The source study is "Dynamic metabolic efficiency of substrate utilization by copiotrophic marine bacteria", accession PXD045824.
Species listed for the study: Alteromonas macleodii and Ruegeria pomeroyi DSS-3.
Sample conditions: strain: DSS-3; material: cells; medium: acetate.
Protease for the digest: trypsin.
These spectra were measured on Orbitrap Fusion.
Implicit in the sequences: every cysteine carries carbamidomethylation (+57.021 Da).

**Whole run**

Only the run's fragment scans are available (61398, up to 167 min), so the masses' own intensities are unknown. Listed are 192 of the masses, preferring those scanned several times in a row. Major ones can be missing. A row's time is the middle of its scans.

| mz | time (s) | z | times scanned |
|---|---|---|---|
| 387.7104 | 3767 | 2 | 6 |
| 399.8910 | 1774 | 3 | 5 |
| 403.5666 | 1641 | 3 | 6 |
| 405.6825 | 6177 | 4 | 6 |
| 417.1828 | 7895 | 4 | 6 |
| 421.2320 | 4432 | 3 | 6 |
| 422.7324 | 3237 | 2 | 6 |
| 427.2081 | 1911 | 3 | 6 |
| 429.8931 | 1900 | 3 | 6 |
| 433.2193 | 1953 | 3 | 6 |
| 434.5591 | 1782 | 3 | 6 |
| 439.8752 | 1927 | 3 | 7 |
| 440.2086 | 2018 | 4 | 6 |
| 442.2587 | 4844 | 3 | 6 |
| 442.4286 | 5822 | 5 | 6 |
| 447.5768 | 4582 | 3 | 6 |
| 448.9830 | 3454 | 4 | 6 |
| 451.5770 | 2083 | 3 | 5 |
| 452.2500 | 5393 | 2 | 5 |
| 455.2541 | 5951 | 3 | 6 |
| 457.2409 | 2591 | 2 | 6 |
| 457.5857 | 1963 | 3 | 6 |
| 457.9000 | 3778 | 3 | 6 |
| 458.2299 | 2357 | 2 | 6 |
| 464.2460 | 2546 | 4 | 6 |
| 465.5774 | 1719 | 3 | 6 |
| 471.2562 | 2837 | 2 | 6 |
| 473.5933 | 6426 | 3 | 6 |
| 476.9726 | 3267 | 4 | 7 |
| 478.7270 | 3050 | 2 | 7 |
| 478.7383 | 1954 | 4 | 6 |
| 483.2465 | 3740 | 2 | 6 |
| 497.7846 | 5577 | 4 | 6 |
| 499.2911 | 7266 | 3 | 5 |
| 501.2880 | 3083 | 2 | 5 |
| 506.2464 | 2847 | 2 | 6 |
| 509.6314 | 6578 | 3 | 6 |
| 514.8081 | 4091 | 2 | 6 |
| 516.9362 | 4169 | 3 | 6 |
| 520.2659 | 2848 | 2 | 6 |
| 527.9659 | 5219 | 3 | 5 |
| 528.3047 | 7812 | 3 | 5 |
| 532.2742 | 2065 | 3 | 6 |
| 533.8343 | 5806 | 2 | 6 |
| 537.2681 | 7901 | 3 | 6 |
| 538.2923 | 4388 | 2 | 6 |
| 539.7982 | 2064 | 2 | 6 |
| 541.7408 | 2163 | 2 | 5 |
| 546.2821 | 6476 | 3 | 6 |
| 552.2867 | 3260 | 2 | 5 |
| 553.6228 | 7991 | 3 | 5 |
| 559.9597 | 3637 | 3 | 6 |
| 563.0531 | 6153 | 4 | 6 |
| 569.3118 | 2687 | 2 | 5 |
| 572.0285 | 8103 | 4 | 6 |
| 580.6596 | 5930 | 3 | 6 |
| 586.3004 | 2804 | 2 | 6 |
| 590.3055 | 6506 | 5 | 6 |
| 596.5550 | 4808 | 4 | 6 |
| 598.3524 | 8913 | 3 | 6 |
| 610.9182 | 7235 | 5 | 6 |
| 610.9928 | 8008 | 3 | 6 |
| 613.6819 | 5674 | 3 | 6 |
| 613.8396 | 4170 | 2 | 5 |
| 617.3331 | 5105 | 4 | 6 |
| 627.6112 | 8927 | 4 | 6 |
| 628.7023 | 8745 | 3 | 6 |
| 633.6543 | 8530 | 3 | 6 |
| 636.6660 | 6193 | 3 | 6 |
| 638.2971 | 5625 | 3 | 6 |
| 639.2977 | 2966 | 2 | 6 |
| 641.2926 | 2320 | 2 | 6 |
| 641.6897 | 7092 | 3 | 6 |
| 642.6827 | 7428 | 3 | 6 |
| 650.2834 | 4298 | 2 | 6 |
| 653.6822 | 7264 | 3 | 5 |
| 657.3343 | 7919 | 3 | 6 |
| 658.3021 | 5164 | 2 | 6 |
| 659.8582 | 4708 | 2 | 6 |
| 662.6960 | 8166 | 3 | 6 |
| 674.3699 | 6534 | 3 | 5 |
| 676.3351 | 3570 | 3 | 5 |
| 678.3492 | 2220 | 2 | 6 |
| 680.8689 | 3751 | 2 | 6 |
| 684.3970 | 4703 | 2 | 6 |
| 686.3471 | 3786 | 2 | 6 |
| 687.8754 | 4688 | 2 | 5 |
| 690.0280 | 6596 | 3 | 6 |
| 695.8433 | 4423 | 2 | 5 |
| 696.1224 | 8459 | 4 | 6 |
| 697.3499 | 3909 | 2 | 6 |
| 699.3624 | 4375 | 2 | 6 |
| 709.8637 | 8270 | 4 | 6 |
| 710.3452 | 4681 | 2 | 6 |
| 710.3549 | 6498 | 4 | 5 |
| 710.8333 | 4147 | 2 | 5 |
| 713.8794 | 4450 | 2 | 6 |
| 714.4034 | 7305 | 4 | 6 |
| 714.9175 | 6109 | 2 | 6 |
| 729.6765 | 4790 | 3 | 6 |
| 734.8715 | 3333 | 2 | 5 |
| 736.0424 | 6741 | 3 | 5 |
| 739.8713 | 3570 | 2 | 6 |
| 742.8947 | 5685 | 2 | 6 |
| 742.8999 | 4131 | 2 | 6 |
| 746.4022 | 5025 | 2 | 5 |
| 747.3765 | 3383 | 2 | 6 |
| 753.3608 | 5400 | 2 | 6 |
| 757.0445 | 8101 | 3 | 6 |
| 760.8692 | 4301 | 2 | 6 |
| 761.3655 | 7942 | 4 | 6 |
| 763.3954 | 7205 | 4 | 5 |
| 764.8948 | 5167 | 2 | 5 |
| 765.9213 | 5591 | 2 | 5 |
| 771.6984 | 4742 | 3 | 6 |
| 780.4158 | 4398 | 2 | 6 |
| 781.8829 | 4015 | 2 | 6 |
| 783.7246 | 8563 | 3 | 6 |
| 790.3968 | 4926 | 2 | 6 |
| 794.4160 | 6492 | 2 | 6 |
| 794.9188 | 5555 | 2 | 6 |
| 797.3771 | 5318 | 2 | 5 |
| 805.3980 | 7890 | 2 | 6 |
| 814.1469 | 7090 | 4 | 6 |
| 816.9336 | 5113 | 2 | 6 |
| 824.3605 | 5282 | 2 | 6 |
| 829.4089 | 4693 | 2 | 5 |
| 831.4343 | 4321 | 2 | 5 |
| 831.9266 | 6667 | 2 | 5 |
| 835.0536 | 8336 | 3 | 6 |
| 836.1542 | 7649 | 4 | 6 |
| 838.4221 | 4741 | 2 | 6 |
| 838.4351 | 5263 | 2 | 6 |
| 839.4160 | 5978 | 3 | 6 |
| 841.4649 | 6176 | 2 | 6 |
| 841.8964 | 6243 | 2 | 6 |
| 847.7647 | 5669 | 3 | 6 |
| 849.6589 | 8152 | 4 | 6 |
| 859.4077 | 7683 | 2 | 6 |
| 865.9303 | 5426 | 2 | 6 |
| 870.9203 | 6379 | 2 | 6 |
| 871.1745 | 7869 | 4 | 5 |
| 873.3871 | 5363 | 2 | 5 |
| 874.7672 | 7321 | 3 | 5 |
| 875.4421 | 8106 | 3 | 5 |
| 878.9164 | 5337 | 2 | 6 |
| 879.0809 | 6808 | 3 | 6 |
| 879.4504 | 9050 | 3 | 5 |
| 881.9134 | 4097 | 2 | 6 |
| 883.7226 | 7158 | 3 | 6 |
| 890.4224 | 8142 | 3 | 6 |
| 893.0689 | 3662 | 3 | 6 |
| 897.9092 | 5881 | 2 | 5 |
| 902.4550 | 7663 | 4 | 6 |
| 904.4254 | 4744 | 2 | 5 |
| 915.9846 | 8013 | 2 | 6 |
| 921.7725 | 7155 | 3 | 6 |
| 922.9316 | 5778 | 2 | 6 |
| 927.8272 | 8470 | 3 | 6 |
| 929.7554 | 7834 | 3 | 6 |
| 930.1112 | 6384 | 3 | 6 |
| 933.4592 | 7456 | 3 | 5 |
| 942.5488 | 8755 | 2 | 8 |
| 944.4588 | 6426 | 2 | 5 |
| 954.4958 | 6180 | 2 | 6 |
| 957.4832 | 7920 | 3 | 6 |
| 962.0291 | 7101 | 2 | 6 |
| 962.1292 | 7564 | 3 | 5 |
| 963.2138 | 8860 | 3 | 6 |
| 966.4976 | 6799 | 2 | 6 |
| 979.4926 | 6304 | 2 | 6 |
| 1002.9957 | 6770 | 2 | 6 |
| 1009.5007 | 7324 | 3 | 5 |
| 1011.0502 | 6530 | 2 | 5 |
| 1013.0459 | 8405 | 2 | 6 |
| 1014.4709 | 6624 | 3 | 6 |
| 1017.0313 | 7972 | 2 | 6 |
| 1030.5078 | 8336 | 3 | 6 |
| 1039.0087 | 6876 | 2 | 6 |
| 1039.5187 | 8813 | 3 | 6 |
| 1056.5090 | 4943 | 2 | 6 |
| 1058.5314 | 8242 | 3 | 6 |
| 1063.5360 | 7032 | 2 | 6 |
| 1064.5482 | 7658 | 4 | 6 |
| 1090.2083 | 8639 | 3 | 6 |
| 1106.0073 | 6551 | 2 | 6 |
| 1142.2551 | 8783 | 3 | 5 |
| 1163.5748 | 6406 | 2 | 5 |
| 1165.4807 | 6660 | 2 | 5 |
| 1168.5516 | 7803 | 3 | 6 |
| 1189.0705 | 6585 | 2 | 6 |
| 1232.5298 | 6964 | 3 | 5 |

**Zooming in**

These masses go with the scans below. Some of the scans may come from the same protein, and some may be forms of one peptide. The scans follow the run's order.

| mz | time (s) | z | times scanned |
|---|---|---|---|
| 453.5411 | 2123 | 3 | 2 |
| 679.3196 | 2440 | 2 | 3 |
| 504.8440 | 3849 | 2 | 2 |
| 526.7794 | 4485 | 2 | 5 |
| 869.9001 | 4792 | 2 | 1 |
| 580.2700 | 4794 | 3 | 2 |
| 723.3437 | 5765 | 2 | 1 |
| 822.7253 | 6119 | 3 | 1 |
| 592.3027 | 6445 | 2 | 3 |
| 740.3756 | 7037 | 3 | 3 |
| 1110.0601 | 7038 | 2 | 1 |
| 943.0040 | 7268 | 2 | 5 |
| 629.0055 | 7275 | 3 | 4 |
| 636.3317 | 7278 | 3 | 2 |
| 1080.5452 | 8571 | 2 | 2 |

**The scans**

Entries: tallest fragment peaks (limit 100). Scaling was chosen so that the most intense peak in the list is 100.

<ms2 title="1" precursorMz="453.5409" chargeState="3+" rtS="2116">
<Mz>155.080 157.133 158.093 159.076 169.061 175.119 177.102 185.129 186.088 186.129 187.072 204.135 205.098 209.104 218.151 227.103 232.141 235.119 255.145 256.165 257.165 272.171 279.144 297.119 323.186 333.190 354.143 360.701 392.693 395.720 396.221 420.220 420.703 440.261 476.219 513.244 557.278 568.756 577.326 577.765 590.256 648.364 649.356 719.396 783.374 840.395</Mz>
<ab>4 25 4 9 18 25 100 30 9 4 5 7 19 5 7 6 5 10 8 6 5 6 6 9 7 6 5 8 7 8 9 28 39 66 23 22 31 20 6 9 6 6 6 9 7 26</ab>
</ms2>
Suggested sequence: GFEGQGPEHSSAR, 0.99
From: 2-oxoglutarate dehydrogenase E1 component (sucA, Q5LXC7)
Ions assigned:
177.102,a2
420.703,y8^2
557.278,y5
420.220,y4
840.395,y8
175.119,y1
476.219,y9-NH3^2
513.244,y10^2
568.756,y11-H2O^2
205.098,b2
169.061,internal EG-H2O
186.088,internal GQ
577.765,y11^2
159.076,internal SA
783.374,y7
333.190,y3
227.103,internal PE
279.144,y5^2
187.072,internal EG
354.143,internal EHS
155.080,internal GP
158.093,y1-NH3

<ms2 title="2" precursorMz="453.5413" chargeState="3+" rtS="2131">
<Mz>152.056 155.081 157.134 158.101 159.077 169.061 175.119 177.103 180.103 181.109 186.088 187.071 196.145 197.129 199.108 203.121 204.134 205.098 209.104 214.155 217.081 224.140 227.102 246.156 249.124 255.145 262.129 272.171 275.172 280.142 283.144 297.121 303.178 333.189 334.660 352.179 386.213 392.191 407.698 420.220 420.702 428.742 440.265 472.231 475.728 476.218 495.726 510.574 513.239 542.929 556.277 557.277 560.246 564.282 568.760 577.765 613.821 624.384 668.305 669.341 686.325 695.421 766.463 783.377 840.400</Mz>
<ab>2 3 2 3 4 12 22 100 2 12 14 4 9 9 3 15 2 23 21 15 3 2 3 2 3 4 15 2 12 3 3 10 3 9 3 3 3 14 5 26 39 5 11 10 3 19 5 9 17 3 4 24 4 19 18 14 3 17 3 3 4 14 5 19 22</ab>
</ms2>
The same precursor as scan 1 and at about the same time. Recurring here: that scan's y3, y4, y5, y7, y8, y8^2, y10^2 and y11^2.
Suggested sequence: GFEGQGPEHSSAR, 0.99
From: 2-oxoglutarate dehydrogenase E1 component (sucA, Q5LXC7)
Ions assigned:
177.103,a2
420.702,y8^2
420.220,y4
557.277,y5
205.098,b2
175.119,y1
840.400,y8
783.377,y7
476.218,y9-NH3^2
568.760,y11-H2O^2
513.239,y10^2
392.191,y7^2
186.088,internal GQ
577.765,y11^2
169.061,internal EG-H2O
333.189,y3
159.077,internal SA
187.071,internal EG
686.325,y6
475.728,y9-H2O^2
199.108,internal PE-CO
227.102,internal PE
155.081,internal GP
334.660,y6-H2O^2
246.156,y2

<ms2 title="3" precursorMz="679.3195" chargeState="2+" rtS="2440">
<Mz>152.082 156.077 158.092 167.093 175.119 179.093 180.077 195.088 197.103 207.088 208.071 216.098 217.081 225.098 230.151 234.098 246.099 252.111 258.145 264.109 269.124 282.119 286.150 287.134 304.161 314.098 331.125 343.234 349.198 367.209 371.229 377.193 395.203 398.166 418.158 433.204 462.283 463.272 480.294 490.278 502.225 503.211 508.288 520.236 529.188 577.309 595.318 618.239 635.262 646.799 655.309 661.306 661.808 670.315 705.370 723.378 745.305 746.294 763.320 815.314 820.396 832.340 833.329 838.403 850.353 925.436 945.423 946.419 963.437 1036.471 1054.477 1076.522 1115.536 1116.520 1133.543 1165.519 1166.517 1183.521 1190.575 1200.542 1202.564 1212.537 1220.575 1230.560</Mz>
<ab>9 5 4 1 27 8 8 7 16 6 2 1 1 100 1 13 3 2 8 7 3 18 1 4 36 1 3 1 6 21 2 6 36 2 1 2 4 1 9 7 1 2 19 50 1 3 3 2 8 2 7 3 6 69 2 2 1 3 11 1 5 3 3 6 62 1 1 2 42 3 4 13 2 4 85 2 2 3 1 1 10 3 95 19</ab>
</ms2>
Suggested sequence: HSGLISQDSEER, 0.99
From: 2-oxoglutarate dehydrogenase E1 component (sucA, Q5LXC7)
Ions assigned:
225.098,b2
1220.575,y11
1133.543,y10
670.315,p-H2O^2
850.353,y7
520.236,y4
963.437,y8
304.161,y2
395.203,b4
175.119,y1
367.209,a4
508.288,b5
282.119,b3
197.103,a2
1076.522,y9
763.320,y6
1202.564,y11-H2O
480.294,a5
635.262,y5
258.145,internal SGL
490.278,b5-H2O
264.109,b3-H2O
838.403,b8
377.193,b4-H2O
207.088,b2-H2O
820.396,b8-H2O
287.134,y2-NH3
1054.477,b10
158.092,y1-NH3
1116.520,y10-NH3
833.329,y7-NH3
1036.471,b10-H2O
577.309,b6-H2O
746.294,y6-NH3
595.318,b6
1183.521,b11
331.125,internal SQD
832.340,y7-H2O
946.419,y8-NH3
371.229,internal SGLI
1115.536,y10-H2O
618.239,y5-NH3
433.204,y3
723.378,b7
705.370,b7-H2O
1166.517,b11-H2O iso1
503.211,y4-NH3
1165.519,b11-H2O
945.423,y8-H2O
502.225,y4-H2O
418.158,internal SQDS
216.098,internal SQ
745.305,y6-H2O
925.436,b9
217.081,internal SE
286.150,y2-H2O

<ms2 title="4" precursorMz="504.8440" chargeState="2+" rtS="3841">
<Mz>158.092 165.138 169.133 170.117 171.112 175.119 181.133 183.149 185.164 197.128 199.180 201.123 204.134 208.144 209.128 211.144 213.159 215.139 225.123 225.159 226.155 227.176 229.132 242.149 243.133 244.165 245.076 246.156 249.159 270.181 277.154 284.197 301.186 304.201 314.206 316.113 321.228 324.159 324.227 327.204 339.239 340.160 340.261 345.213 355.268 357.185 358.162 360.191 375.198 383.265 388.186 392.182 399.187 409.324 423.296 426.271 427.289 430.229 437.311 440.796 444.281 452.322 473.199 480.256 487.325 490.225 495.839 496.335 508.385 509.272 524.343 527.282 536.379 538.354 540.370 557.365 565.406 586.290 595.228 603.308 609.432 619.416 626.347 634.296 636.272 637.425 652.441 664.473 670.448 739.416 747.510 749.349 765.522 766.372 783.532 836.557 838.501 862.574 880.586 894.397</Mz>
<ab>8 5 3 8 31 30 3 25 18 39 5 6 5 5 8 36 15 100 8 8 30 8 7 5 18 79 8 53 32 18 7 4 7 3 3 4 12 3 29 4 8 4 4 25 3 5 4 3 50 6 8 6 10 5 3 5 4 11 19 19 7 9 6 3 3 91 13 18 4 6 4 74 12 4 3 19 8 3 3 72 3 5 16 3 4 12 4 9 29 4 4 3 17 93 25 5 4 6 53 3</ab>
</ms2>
Suggested sequence: KPLILVTPK, 0.99
From: 2-oxoglutarate dehydrogenase E1 component (sucA, Q5LXC7)
Ions assigned:
244.165,y2
880.586,y8
226.155,b2
670.448,y6
324.227,b6-NH3^2
345.213,y3
783.532,y7
557.365,y5
437.311,internal PLIL
440.796,y8^2
496.335,p-NH3^2
270.181,y5-H2O^2
765.522,b7
495.839,p-H2O^2
536.379,internal PLILV
321.228,b3-H2O
637.425,internal PLILVT
452.322,b4
664.473,b6
339.239,b3
209.128,b2-NH3
565.406,b5
444.281,y4
383.265,b7^2
862.574,b8
426.271,y4-H2O
208.144,b2-H2O
747.510,b7-H2O
340.261,internal LIL
652.441,y6-H2O
327.204,y3-H2O
427.289,internal ILVT
314.206,internal LVT
Likely also present: EIYLDEAR, 2+, precursor 504.75. Ions: y1 175.119, b2 243.133, y2 246.156, y3 375.198, y4 490.225, y5 603.308, y6 766.372

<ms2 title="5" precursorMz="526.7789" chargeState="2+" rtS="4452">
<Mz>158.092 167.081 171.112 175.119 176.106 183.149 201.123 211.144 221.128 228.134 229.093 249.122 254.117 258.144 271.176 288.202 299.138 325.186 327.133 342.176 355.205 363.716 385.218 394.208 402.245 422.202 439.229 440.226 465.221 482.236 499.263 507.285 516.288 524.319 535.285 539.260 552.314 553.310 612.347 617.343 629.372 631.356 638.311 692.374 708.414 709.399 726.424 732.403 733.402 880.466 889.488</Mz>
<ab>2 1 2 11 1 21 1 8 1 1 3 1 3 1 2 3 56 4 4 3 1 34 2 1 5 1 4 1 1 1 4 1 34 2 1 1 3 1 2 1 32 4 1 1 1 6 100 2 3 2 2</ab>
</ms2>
Suggested sequence: YYPLNNIR, 0.99
From: 2-oxoglutarate dehydrogenase E1 component (sucA, Q5LXC7)
Ions assigned:
726.424,y6
299.138,a2
516.288,y4
363.716,y6^2
629.372,y5
183.149,internal PL-CO
175.119,y1
211.144,internal PL
709.399,y6-NH3
402.245,y3
439.229,internal PLNN
499.263,y4-NH3
327.133,b2
325.186,internal PLN
342.176,internal LNN
229.093,internal NN
552.314,internal PLNNI
288.202,y2
385.218,y3-NH3
889.488,y7
612.347,y5-NH3
158.092,y1-NH3
271.176,y2-NH3
355.205,y6-NH3^2
228.134,internal LN

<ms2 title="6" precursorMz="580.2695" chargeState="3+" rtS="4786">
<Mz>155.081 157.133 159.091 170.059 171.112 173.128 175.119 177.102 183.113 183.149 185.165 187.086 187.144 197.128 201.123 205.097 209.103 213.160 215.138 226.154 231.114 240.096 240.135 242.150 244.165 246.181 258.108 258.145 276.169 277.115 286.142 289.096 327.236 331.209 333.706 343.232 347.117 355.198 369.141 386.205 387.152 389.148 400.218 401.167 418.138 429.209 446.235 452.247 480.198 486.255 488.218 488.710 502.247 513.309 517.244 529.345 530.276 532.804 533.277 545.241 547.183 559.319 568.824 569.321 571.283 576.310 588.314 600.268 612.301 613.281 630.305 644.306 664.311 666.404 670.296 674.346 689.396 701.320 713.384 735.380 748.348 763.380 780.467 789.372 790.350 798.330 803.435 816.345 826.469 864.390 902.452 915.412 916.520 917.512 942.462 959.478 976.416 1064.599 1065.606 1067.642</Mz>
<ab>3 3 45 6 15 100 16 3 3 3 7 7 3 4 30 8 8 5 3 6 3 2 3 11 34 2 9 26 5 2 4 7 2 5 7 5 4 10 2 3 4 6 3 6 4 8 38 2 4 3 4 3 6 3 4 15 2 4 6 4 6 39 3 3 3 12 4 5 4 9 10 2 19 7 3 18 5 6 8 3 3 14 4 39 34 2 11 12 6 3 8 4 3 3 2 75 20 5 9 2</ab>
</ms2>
Suggested sequence: FKGAEMVWCQEEPK, 0.99
From: 2-oxoglutarate dehydrogenase E1 component (sucA, Q5LXC7)
Ions assigned:
159.091,immonium W
790.350,y6
244.165,y2
976.416,y7
664.311,b6
763.380,b7
630.305,y5
355.198,y3-H2O
613.281,y5-NH3
258.108,internal GAE
533.277,b5
502.247,y4
389.148,internal GAEM
226.154,y2-H2O
547.183,internal CQEE
276.169,b2
387.152,internal QEE
612.301,y5-H2O
418.138,internal CQE
480.198,y7-NH3^2
386.205,internal KGAE
735.380,a7
488.710,y7^2
240.096,internal GAE-H2O
369.141,internal QEE-H2O

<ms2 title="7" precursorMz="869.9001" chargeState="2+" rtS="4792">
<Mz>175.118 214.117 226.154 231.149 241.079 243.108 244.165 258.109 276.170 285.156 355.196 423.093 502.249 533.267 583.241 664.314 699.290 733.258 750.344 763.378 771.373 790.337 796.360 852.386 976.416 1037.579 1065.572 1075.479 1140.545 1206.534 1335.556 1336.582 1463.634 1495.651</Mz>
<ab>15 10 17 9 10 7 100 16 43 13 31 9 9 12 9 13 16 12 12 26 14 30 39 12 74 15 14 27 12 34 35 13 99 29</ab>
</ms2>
The same neutral mass as scan 6, at another charge and at about the same time. The peaks in common include that scan's b2, b5, b6, b7, y2, y4, y6 and y7.
Suggested sequence: FKGAEMVWCQEEPK, 0.99
From: 2-oxoglutarate dehydrogenase E1 component (sucA, Q5LXC7)
Ions assigned:
244.165,y2
1463.634,y12
976.416,y7
276.170,b2
796.360,y13^2
1335.556,y10
1206.534,y9
355.196,y3-H2O
790.337,y6
1495.651,b12
1075.479,y8
763.378,b7
226.154,y2-H2O
258.109,internal QE
664.314,b6
533.267,b5
502.249,y4

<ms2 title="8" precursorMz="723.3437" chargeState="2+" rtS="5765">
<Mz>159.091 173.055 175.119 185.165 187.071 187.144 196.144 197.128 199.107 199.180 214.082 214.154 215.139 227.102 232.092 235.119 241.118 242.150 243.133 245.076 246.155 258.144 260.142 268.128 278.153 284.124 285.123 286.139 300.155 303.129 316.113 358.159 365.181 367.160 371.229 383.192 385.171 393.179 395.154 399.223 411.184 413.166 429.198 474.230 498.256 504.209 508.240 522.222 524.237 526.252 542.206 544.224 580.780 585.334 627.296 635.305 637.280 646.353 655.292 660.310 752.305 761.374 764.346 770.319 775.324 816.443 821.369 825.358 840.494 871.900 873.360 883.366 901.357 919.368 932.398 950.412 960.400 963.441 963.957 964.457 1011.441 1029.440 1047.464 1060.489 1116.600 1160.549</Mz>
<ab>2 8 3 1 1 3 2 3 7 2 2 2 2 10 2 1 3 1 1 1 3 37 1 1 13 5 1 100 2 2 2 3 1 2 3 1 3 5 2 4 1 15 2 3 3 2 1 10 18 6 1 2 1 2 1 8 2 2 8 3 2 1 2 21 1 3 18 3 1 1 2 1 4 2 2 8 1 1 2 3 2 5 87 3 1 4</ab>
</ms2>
Suggested sequence: DGLIPEGEIEDMK, 0.99
From: 2-oxoglutarate dehydrogenase E1 component (sucA, Q5LXC7)
Ions assigned:
286.139,b3
1047.464,y9
258.144,a3
821.369,y7
524.237,y9^2
413.166,internal PEGE
278.153,y2
227.102,internal PE
522.222,y4
635.305,y5
173.055,b2
655.292,internal PEGEIE
950.412,y8
199.107,internal PE-CO
526.252,internal PEGEI
393.179,y3
284.124,internal PEG
399.223,b4
1160.549,y10
371.229,a4
358.159,internal IED
504.209,y4-H2O
215.139,internal EI-CO
300.155,internal GEI
316.113,internal EGE
764.346,y6
429.198,internal EGEI
932.398,y8-H2O
187.071,internal EG
243.133,internal EI
268.128,b3-H2O
260.142,y2-H2O
411.184,y7^2
245.076,internal ED
580.780,y10^2

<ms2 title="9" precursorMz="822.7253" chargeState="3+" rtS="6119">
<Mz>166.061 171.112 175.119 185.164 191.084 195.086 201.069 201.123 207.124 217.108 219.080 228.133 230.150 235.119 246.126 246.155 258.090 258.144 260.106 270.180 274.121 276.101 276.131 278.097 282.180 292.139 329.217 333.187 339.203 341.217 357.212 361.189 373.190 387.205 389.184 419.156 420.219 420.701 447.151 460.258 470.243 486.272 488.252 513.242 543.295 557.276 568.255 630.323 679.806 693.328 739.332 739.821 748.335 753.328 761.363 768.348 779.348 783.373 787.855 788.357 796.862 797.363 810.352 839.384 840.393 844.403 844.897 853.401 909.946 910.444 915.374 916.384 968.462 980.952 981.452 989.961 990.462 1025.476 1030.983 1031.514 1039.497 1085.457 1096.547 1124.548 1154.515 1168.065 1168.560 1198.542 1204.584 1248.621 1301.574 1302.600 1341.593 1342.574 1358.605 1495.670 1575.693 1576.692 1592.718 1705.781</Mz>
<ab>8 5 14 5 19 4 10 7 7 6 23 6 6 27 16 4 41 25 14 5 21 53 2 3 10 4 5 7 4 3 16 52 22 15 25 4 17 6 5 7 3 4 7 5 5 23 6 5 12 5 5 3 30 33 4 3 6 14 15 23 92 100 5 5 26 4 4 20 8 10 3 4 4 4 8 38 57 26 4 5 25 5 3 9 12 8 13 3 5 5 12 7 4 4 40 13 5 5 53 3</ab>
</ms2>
Compared with scan 2, the neutral mass is about 1107.55 Da heavier. Recurring here: that scan's y2, y3, y4, y5, y7, y8, y8^2 and y10^2.
Suggested sequence: MSGLVCLLPHGFEGQGPEHSSAR, 0.99
From: 2-oxoglutarate dehydrogenase E1 component (sucA, Q5LXC7)
Ions assigned:
797.363,y15^2 iso1
796.862,y15^2
990.462,y18^2 iso1
276.101,b3
1592.718,y15
361.189,a4
258.090,b3-H2O
1358.605,y13
989.961,y18^2
748.335,y14^2
235.119,internal PH
1025.476,y10
840.393,y8
258.144,internal SGL
1039.497,y19^2
389.184,b4
788.357,y15-H2O^2 iso1
219.080,b2
557.276,y5
373.190,internal LVC
274.121,internal CL
853.401,y16^2
191.084,a2
420.219,y4
357.212,internal SGLV
246.126,internal CL-CO
787.855,y15-H2O^2
387.205,internal CLL
260.106,internal VC
175.119,y1
783.373,y7
1168.560,y22^2 iso1
1495.670,y14
1154.515,y11
1301.574,y12
679.806,y13^2
910.444,y17^2 iso1
201.069,b2-H2O
1124.548,y21^2
981.452,y18-NH3^2
909.946,y17^2
1168.065,y22^2
333.187,y3
488.252,b5
460.258,a5
207.124,internal PH-CO
420.701,y8^2
171.112,internal GL
1576.692,y15-NH3 iso1
270.180,internal GLV
739.332,y14-H2O^2
513.242,y10^2
1575.693,y15-NH3
980.952,y18-H2O^2
292.139,internal PHG
844.897,y16-NH3^2
195.086,internal HG
1030.983,y19-NH3^2
246.155,y2
486.272,internal LVCL
844.403,y16-H2O^2
761.363,b7
739.821,y14-NH3^2
470.243,b5-H2O

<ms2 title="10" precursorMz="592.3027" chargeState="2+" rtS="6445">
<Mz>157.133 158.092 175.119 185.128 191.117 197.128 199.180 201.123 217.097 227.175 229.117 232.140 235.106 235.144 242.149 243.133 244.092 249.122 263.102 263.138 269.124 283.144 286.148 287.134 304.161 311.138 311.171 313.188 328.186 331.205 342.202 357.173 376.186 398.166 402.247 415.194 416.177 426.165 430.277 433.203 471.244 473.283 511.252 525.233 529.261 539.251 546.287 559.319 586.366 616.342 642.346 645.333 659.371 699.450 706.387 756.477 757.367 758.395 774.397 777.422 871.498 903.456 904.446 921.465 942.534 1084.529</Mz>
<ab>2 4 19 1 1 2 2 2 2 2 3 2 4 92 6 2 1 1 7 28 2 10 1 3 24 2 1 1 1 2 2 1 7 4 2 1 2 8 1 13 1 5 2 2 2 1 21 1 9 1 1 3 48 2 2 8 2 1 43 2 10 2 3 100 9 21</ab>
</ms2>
Suggested sequence: VYFDLLEER, 0.99
From: 2-oxoglutarate dehydrogenase E1 component (sucA, Q5LXC7)
Ions assigned:
921.465,y7
235.144,a2
659.371,y5
774.397,y6
263.138,b2
304.161,y2
546.287,y4
1084.529,y8
175.119,y1
433.203,y3
283.144,internal YF-CO
426.165,internal YFD
376.186,internal FDL
263.102,internal FD
158.092,y1-NH3
235.106,internal FD-CO
287.134,y2-NH3
229.117,internal DL
904.446,y7-NH3
311.138,internal YF
529.261,y4-NH3
903.456,y7-H2O
416.177,y3-NH3
342.202,internal DLL
201.123,internal DL-CO
243.133,internal LE
227.175,internal LL
757.367,y6-NH3
525.233,b4
199.180,internal LL-CO
415.194,y3-H2O
642.346,y5-NH3
471.244,internal DLLE
539.251,internal YFDL
286.148,y2-H2O
Likely also present: FHDVDSSVLAFEIAAR, 3+, precursor 592.97. Ions: y4 430.277, y5 559.319, y6 706.387, y7 777.422

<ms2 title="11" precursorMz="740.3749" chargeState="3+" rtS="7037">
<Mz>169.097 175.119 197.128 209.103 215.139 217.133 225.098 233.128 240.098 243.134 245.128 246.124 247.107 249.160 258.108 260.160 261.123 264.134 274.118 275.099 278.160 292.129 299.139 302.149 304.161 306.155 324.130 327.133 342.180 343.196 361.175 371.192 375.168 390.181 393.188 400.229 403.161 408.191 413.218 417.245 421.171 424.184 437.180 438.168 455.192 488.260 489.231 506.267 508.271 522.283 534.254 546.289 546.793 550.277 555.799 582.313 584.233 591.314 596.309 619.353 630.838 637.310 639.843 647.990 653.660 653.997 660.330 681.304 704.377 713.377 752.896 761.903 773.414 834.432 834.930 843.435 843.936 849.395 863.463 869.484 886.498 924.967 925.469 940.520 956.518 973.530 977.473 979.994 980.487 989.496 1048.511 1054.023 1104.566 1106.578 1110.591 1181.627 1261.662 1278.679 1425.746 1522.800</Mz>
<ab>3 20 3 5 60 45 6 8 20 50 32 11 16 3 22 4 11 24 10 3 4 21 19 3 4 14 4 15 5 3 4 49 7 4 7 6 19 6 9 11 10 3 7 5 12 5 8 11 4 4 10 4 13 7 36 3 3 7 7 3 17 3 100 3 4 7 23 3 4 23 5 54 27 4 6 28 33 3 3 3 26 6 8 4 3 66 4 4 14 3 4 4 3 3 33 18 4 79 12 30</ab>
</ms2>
Suggested sequence: IEQYYPFPAHSLINELER, 0.99
From: 2-oxoglutarate dehydrogenase E1 component (sucA, Q5LXC7)
Ions assigned:
639.843,y11^2
1278.679,y11
973.530,y8
215.139,a2
761.903,y13^2
243.134,b2
371.192,b3
217.133,internal PF-CO
555.799,y9^2
1110.591,y9
843.936,y14^2 iso1
245.128,internal PF
1522.800,y13
843.435,y14^2
773.414,y6
886.498,y7
264.134,internal QY-CO
713.377,y12^2
660.330,y5
258.108,internal EQ
292.129,internal QY
240.098,internal EQ-H2O
175.119,y1
403.161,internal EQY-H2O
299.139,internal YY-CO
1181.627,y10
630.838,y11-H2O^2
327.133,internal YY
980.487,y16-NH3^2
306.155,internal PAH
546.793,y9-H2O^2
455.192,internal QYY
1425.746,y12
417.245,y3
261.123,internal YP
421.171,internal EQY
534.254,b4
413.218,internal PFPA
925.469,y15^2 iso1
233.128,internal YP-CO
550.277,internal PFPAH
393.188,internal PAHS
591.314,y10^2
924.967,y15^2
225.098,internal HS
408.191,internal YPF
834.930,y14-H2O^2 iso1
342.180,internal PFP
209.103,internal AH
752.896,y13-H2O^2
704.377,y12-H2O^2
834.432,y14-H2O^2
1261.662,y11-NH3
546.289,y4
304.161,y2
979.994,y16-H2O^2
619.353,internal PAHSLI
169.097,internal PA
582.313,y10-H2O^2
343.196,a3
637.310,internal PFPAHS
424.184,internal YYP
584.233,internal EQYY

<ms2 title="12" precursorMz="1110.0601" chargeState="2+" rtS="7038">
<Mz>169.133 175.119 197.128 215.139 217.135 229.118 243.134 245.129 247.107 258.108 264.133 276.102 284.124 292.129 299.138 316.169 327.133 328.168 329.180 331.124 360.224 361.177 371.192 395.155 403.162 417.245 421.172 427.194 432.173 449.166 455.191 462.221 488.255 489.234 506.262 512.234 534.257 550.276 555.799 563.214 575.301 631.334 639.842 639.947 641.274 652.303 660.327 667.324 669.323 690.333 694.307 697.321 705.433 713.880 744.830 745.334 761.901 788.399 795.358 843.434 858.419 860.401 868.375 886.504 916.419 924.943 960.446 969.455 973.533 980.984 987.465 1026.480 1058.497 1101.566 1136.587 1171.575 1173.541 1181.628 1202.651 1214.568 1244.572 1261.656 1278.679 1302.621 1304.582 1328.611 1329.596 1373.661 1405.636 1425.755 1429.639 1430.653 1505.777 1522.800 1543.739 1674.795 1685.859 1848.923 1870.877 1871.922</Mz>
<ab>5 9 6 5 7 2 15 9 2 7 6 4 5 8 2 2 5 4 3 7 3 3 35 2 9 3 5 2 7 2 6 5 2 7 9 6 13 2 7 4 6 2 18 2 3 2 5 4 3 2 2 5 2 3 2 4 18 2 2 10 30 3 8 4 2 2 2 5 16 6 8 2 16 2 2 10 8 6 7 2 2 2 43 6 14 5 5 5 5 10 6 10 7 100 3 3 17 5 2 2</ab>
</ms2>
The same neutral mass as scan 11, at another charge and at about the same time. Recurring here: that scan's y9^2, y10, y11, y11^2, y12, y13, y13^2 and y14^2.
Suggested sequence: IEQYYPFPAHSLINELER, 0.99
From: 2-oxoglutarate dehydrogenase E1 component (sucA, Q5LXC7)
Ions assigned:
1522.800,y13
1278.679,y11
371.192,b3
639.842,y11^2
761.901,y13^2
1685.859,y14
973.533,y8
243.134,b2
534.257,b4
843.434,y14^2
1425.755,y12
175.119,y1
403.162,internal EQY-H2O
245.129,internal PF
506.262,a4
292.129,internal QY
555.799,y9^2
217.135,internal PF-CO
1505.777,y13-NH3
258.108,internal EQ
264.133,internal QY-CO
455.191,internal QYY
1181.628,y10
421.172,internal EQY
215.139,a2
660.327,y5
1848.923,y15
697.321,b5
327.133,internal YY
667.324,b11^2
886.504,y7
669.323,a5
417.245,y3
299.138,internal YY-CO
1261.656,y11-NH3
550.276,internal PFPAH
631.334,y11-NH3^2

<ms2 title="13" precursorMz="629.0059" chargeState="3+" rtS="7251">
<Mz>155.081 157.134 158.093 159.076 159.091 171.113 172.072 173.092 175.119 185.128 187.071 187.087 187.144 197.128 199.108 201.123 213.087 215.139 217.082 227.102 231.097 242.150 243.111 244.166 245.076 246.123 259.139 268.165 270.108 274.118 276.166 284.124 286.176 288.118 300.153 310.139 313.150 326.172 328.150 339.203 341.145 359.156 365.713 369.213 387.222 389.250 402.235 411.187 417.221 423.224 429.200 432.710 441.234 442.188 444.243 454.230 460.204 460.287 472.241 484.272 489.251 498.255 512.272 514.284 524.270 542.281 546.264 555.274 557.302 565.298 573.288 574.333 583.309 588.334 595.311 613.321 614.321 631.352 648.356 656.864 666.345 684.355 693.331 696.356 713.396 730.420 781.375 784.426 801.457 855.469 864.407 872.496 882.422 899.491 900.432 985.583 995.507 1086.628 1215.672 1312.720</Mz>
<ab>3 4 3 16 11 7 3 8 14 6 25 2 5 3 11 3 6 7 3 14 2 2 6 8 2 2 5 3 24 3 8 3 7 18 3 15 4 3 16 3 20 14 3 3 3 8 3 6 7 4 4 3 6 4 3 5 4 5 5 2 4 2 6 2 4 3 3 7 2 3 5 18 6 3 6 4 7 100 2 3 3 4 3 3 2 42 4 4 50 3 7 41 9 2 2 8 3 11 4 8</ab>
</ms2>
Suggested sequence: GETAITPETLAAVGNALTR, 0.99
From: 2-oxoglutarate dehydrogenase E1 component (sucA, Q5LXC7)
Ions assigned:
631.352,y6
801.457,y8
730.420,y7
872.496,y9
187.071,b2
270.108,b3-H2O
341.145,b4-H2O
574.333,y5
288.118,b3
328.150,internal TPE
159.076,a2
310.139,internal TPE-H2O
359.156,b4
227.102,internal PE
175.119,y1
199.108,internal TP
1086.628,y11
882.422,b9-H2O
276.166,y2
985.583,y10
1312.720,y13
389.250,y3
173.092,internal TA
614.321,y6-NH3
215.139,internal IT
171.113,internal AV
555.274,b6-H2O
286.176,internal TAI
185.128,internal AI
583.309,internal PETLAA
213.087,internal ET-H2O
512.272,internal PETLA
441.234,internal ITPE
243.111,internal GNA
454.230,b5-H2O
472.241,b5
460.287,y4
573.288,b6
259.139,y2-NH3
187.144,internal IT-CO
157.134,internal AI-CO
781.375,b8-H2O
429.200,internal TPET
1215.672,y12
784.426,y8-NH3
995.507,b10-H2O
268.165,internal TAI-H2O
365.713,y7^2
656.864,y13^2
444.243,a5
197.128,internal IT-H2O
172.072,internal GN
855.469,y9-NH3
155.081,internal TA-H2O
158.093,y1-NH3
387.222,internal TAIT
242.150,internal AAV
648.356,y13-NH3^2
900.432,b9
557.302,y5-NH3
231.097,internal ET
713.396,y7-NH3

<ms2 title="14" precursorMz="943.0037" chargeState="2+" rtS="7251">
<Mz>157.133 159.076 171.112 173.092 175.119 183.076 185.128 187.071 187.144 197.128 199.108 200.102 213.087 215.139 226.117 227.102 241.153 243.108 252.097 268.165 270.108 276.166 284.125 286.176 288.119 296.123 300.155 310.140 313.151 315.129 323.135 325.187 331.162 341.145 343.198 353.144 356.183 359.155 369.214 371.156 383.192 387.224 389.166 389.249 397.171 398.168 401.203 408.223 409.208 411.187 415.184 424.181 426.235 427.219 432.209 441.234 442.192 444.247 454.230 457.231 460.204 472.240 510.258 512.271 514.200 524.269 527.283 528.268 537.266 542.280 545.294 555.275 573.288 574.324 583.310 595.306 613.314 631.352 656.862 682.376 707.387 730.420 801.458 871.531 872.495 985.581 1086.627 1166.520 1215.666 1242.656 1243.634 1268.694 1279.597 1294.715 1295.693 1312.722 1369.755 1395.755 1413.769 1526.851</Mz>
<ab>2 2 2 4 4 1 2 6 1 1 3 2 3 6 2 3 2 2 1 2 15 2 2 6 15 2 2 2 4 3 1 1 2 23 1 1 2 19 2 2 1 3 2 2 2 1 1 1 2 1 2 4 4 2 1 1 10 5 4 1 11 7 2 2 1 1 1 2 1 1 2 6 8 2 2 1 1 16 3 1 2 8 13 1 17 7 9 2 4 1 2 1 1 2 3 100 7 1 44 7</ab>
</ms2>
The same neutral mass as scan 13, at another charge and at about the same time. The peaks in common include scan 13's y7, y8, y9, y10, y11, y12, y13 and y13^2.
Suggested sequence: GETAITPETLAAVGNALTR, 0.99
From: 2-oxoglutarate dehydrogenase E1 component (sucA, Q5LXC7)
Ions assigned:
1312.722,y13
1413.769,y14
341.145,b4-H2O
359.155,b4
872.495,y9
631.352,y6
270.108,b3-H2O
288.119,b3
801.458,y8
1086.627,y11
730.420,y7
573.288,b6
985.581,y10
1526.851,y15
472.240,b5
555.275,b6-H2O
187.071,b2
215.139,internal IT
286.176,internal TAI
444.247,a5
454.230,b5-H2O
175.119,y1
173.092,internal TA
1215.666,y12
227.102,internal PE
1295.693,y13-NH3
387.224,internal TAIT
656.862,y13^2
199.108,internal TP
185.128,internal AI
159.076,a2
545.294,a6
331.162,a4
243.108,internal GNA
276.166,y2
1294.715,y13-H2O
583.310,internal PETLAA
171.112,internal AV
268.165,internal TAI-H2O
512.271,internal PETLA
389.249,y3
707.387,y14^2
157.133,internal AI-CO
1395.755,y14-H2O
441.234,internal ITPE
197.128,internal IT-H2O
187.144,internal IT-CO

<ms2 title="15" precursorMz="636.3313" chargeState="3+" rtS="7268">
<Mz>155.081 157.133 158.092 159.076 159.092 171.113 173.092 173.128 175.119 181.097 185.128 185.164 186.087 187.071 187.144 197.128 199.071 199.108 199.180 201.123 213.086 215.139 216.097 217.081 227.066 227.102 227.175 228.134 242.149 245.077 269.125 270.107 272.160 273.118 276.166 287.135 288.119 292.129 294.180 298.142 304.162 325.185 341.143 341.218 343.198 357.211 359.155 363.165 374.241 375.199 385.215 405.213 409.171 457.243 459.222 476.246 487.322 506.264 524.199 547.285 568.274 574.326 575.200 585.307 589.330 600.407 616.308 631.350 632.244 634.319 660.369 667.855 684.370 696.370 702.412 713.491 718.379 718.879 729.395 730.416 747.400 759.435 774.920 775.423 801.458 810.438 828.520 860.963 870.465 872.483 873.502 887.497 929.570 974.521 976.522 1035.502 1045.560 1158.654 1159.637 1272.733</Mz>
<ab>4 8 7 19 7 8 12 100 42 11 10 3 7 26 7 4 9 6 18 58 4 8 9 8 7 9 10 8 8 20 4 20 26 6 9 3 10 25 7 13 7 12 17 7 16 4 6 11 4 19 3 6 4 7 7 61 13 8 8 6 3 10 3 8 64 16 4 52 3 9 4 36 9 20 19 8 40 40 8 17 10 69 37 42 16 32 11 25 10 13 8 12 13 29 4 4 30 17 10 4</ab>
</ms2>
Compared with scan 13, this peptide measures about 21.98 Da heavier. The peaks in common include that scan's b3, b4, y1, y2, y5, y6, y7 and y8. Moved by the same mass, divided by the ion's charge: that scan's y13^2 to 667.855.
Suggested sequence: GETAITPETLAAVGNALTR and a sodium ion in place of a proton (+21.982 Da), position not fixed by the fragments, 0.90
From: 2-oxoglutarate dehydrogenase E1 component (sucA, Q5LXC7)
Ions assigned:
631.350,y6
775.423,y15^2 iso1
175.119,y1
718.879,y14^2 iso1
718.379,y14^2
774.920,y15^2
667.855,y13^2
810.438,y16^2
187.071,b2
860.963,y17^2
270.107,b3-H2O
159.076,a2
730.416,y7
341.143,b4-H2O
801.458,y8
288.119,b3
574.326,y5
276.166,y2
242.149,internal AAV
228.134,internal AVG
158.092,y1-NH3
359.155,b4
1035.502,b10
357.211,internal TLAA

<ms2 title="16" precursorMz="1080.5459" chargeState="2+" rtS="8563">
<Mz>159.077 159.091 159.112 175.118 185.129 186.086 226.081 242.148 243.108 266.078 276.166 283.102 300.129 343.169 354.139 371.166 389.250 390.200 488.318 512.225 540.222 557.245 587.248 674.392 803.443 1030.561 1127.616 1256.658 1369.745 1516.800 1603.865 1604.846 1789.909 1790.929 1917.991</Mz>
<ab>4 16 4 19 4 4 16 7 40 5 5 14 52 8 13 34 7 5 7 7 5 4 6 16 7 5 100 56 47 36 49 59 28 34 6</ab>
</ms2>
Suggested sequence: NQGAWSFIEPNIEWVLTR, 0.99
From: 2-oxoglutarate dehydrogenase E1 component (sucA, Q5LXC7)
Ions assigned:
1127.616,y9
1256.658,y10
300.129,b3
1369.745,y11
243.108,b2
1516.800,y12
371.166,b4
1789.909,y14
175.118,y1
159.091,immonium W
226.081,b2-NH3
674.392,y5
283.102,b3-NH3
354.139,b4-NH3
343.169,a4
389.250,y3
803.443,y6
488.318,y4
1917.991,y16
1030.561,y8
276.166,y2
540.222,b5-NH3
390.200,internal FIE
557.245,b5
186.086,internal QG

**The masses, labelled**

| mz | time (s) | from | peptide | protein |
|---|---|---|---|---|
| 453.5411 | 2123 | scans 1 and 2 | GFEGQGPEHSSAR | sucA |
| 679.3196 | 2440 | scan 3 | HSGLISQDSEER | sucA |
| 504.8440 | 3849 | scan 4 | KPLILVTPK | sucA |
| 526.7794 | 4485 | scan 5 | YYPLNNIR | sucA |
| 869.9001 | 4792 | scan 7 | FKGAEMVWCQEEPK | sucA |
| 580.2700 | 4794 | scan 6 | FKGAEMVWCQEEPK | sucA |
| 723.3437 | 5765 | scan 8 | DGLIPEGEIEDMK | sucA |
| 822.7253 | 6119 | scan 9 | MSGLVCLLPHGFEGQGPEHSSAR | sucA |
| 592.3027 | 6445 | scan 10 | VYFDLLEER | sucA |
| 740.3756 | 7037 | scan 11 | IEQYYPFPAHSLINELER | sucA |
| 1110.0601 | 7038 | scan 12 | IEQYYPFPAHSLINELER | sucA |
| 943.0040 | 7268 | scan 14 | GETAITPETLAAVGNALTR | sucA |
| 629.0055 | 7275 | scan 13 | GETAITPETLAAVGNALTR | sucA |
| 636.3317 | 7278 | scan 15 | GETAITPETLAAVGNALTR and a sodium ion in place of a proton (+21.982 Da), position not fixed by the fragments | sucA |
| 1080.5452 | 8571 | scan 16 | NQGAWSFIEPNIEWVLTR | sucA |

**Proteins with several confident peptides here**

- Scans 1, 2, 3, 4, 5, 6, 7, 8, 9, 10, 11, 12, 13, 14, 15 and 16: 11 peptides of 2-oxoglutarate dehydrogenase E1 component (sucA, Q5LXC7). These scans cover residues 529-541, 583-601, 665-684, 749-771, 809-817, 871-879 and 892-941 of its 985 residues.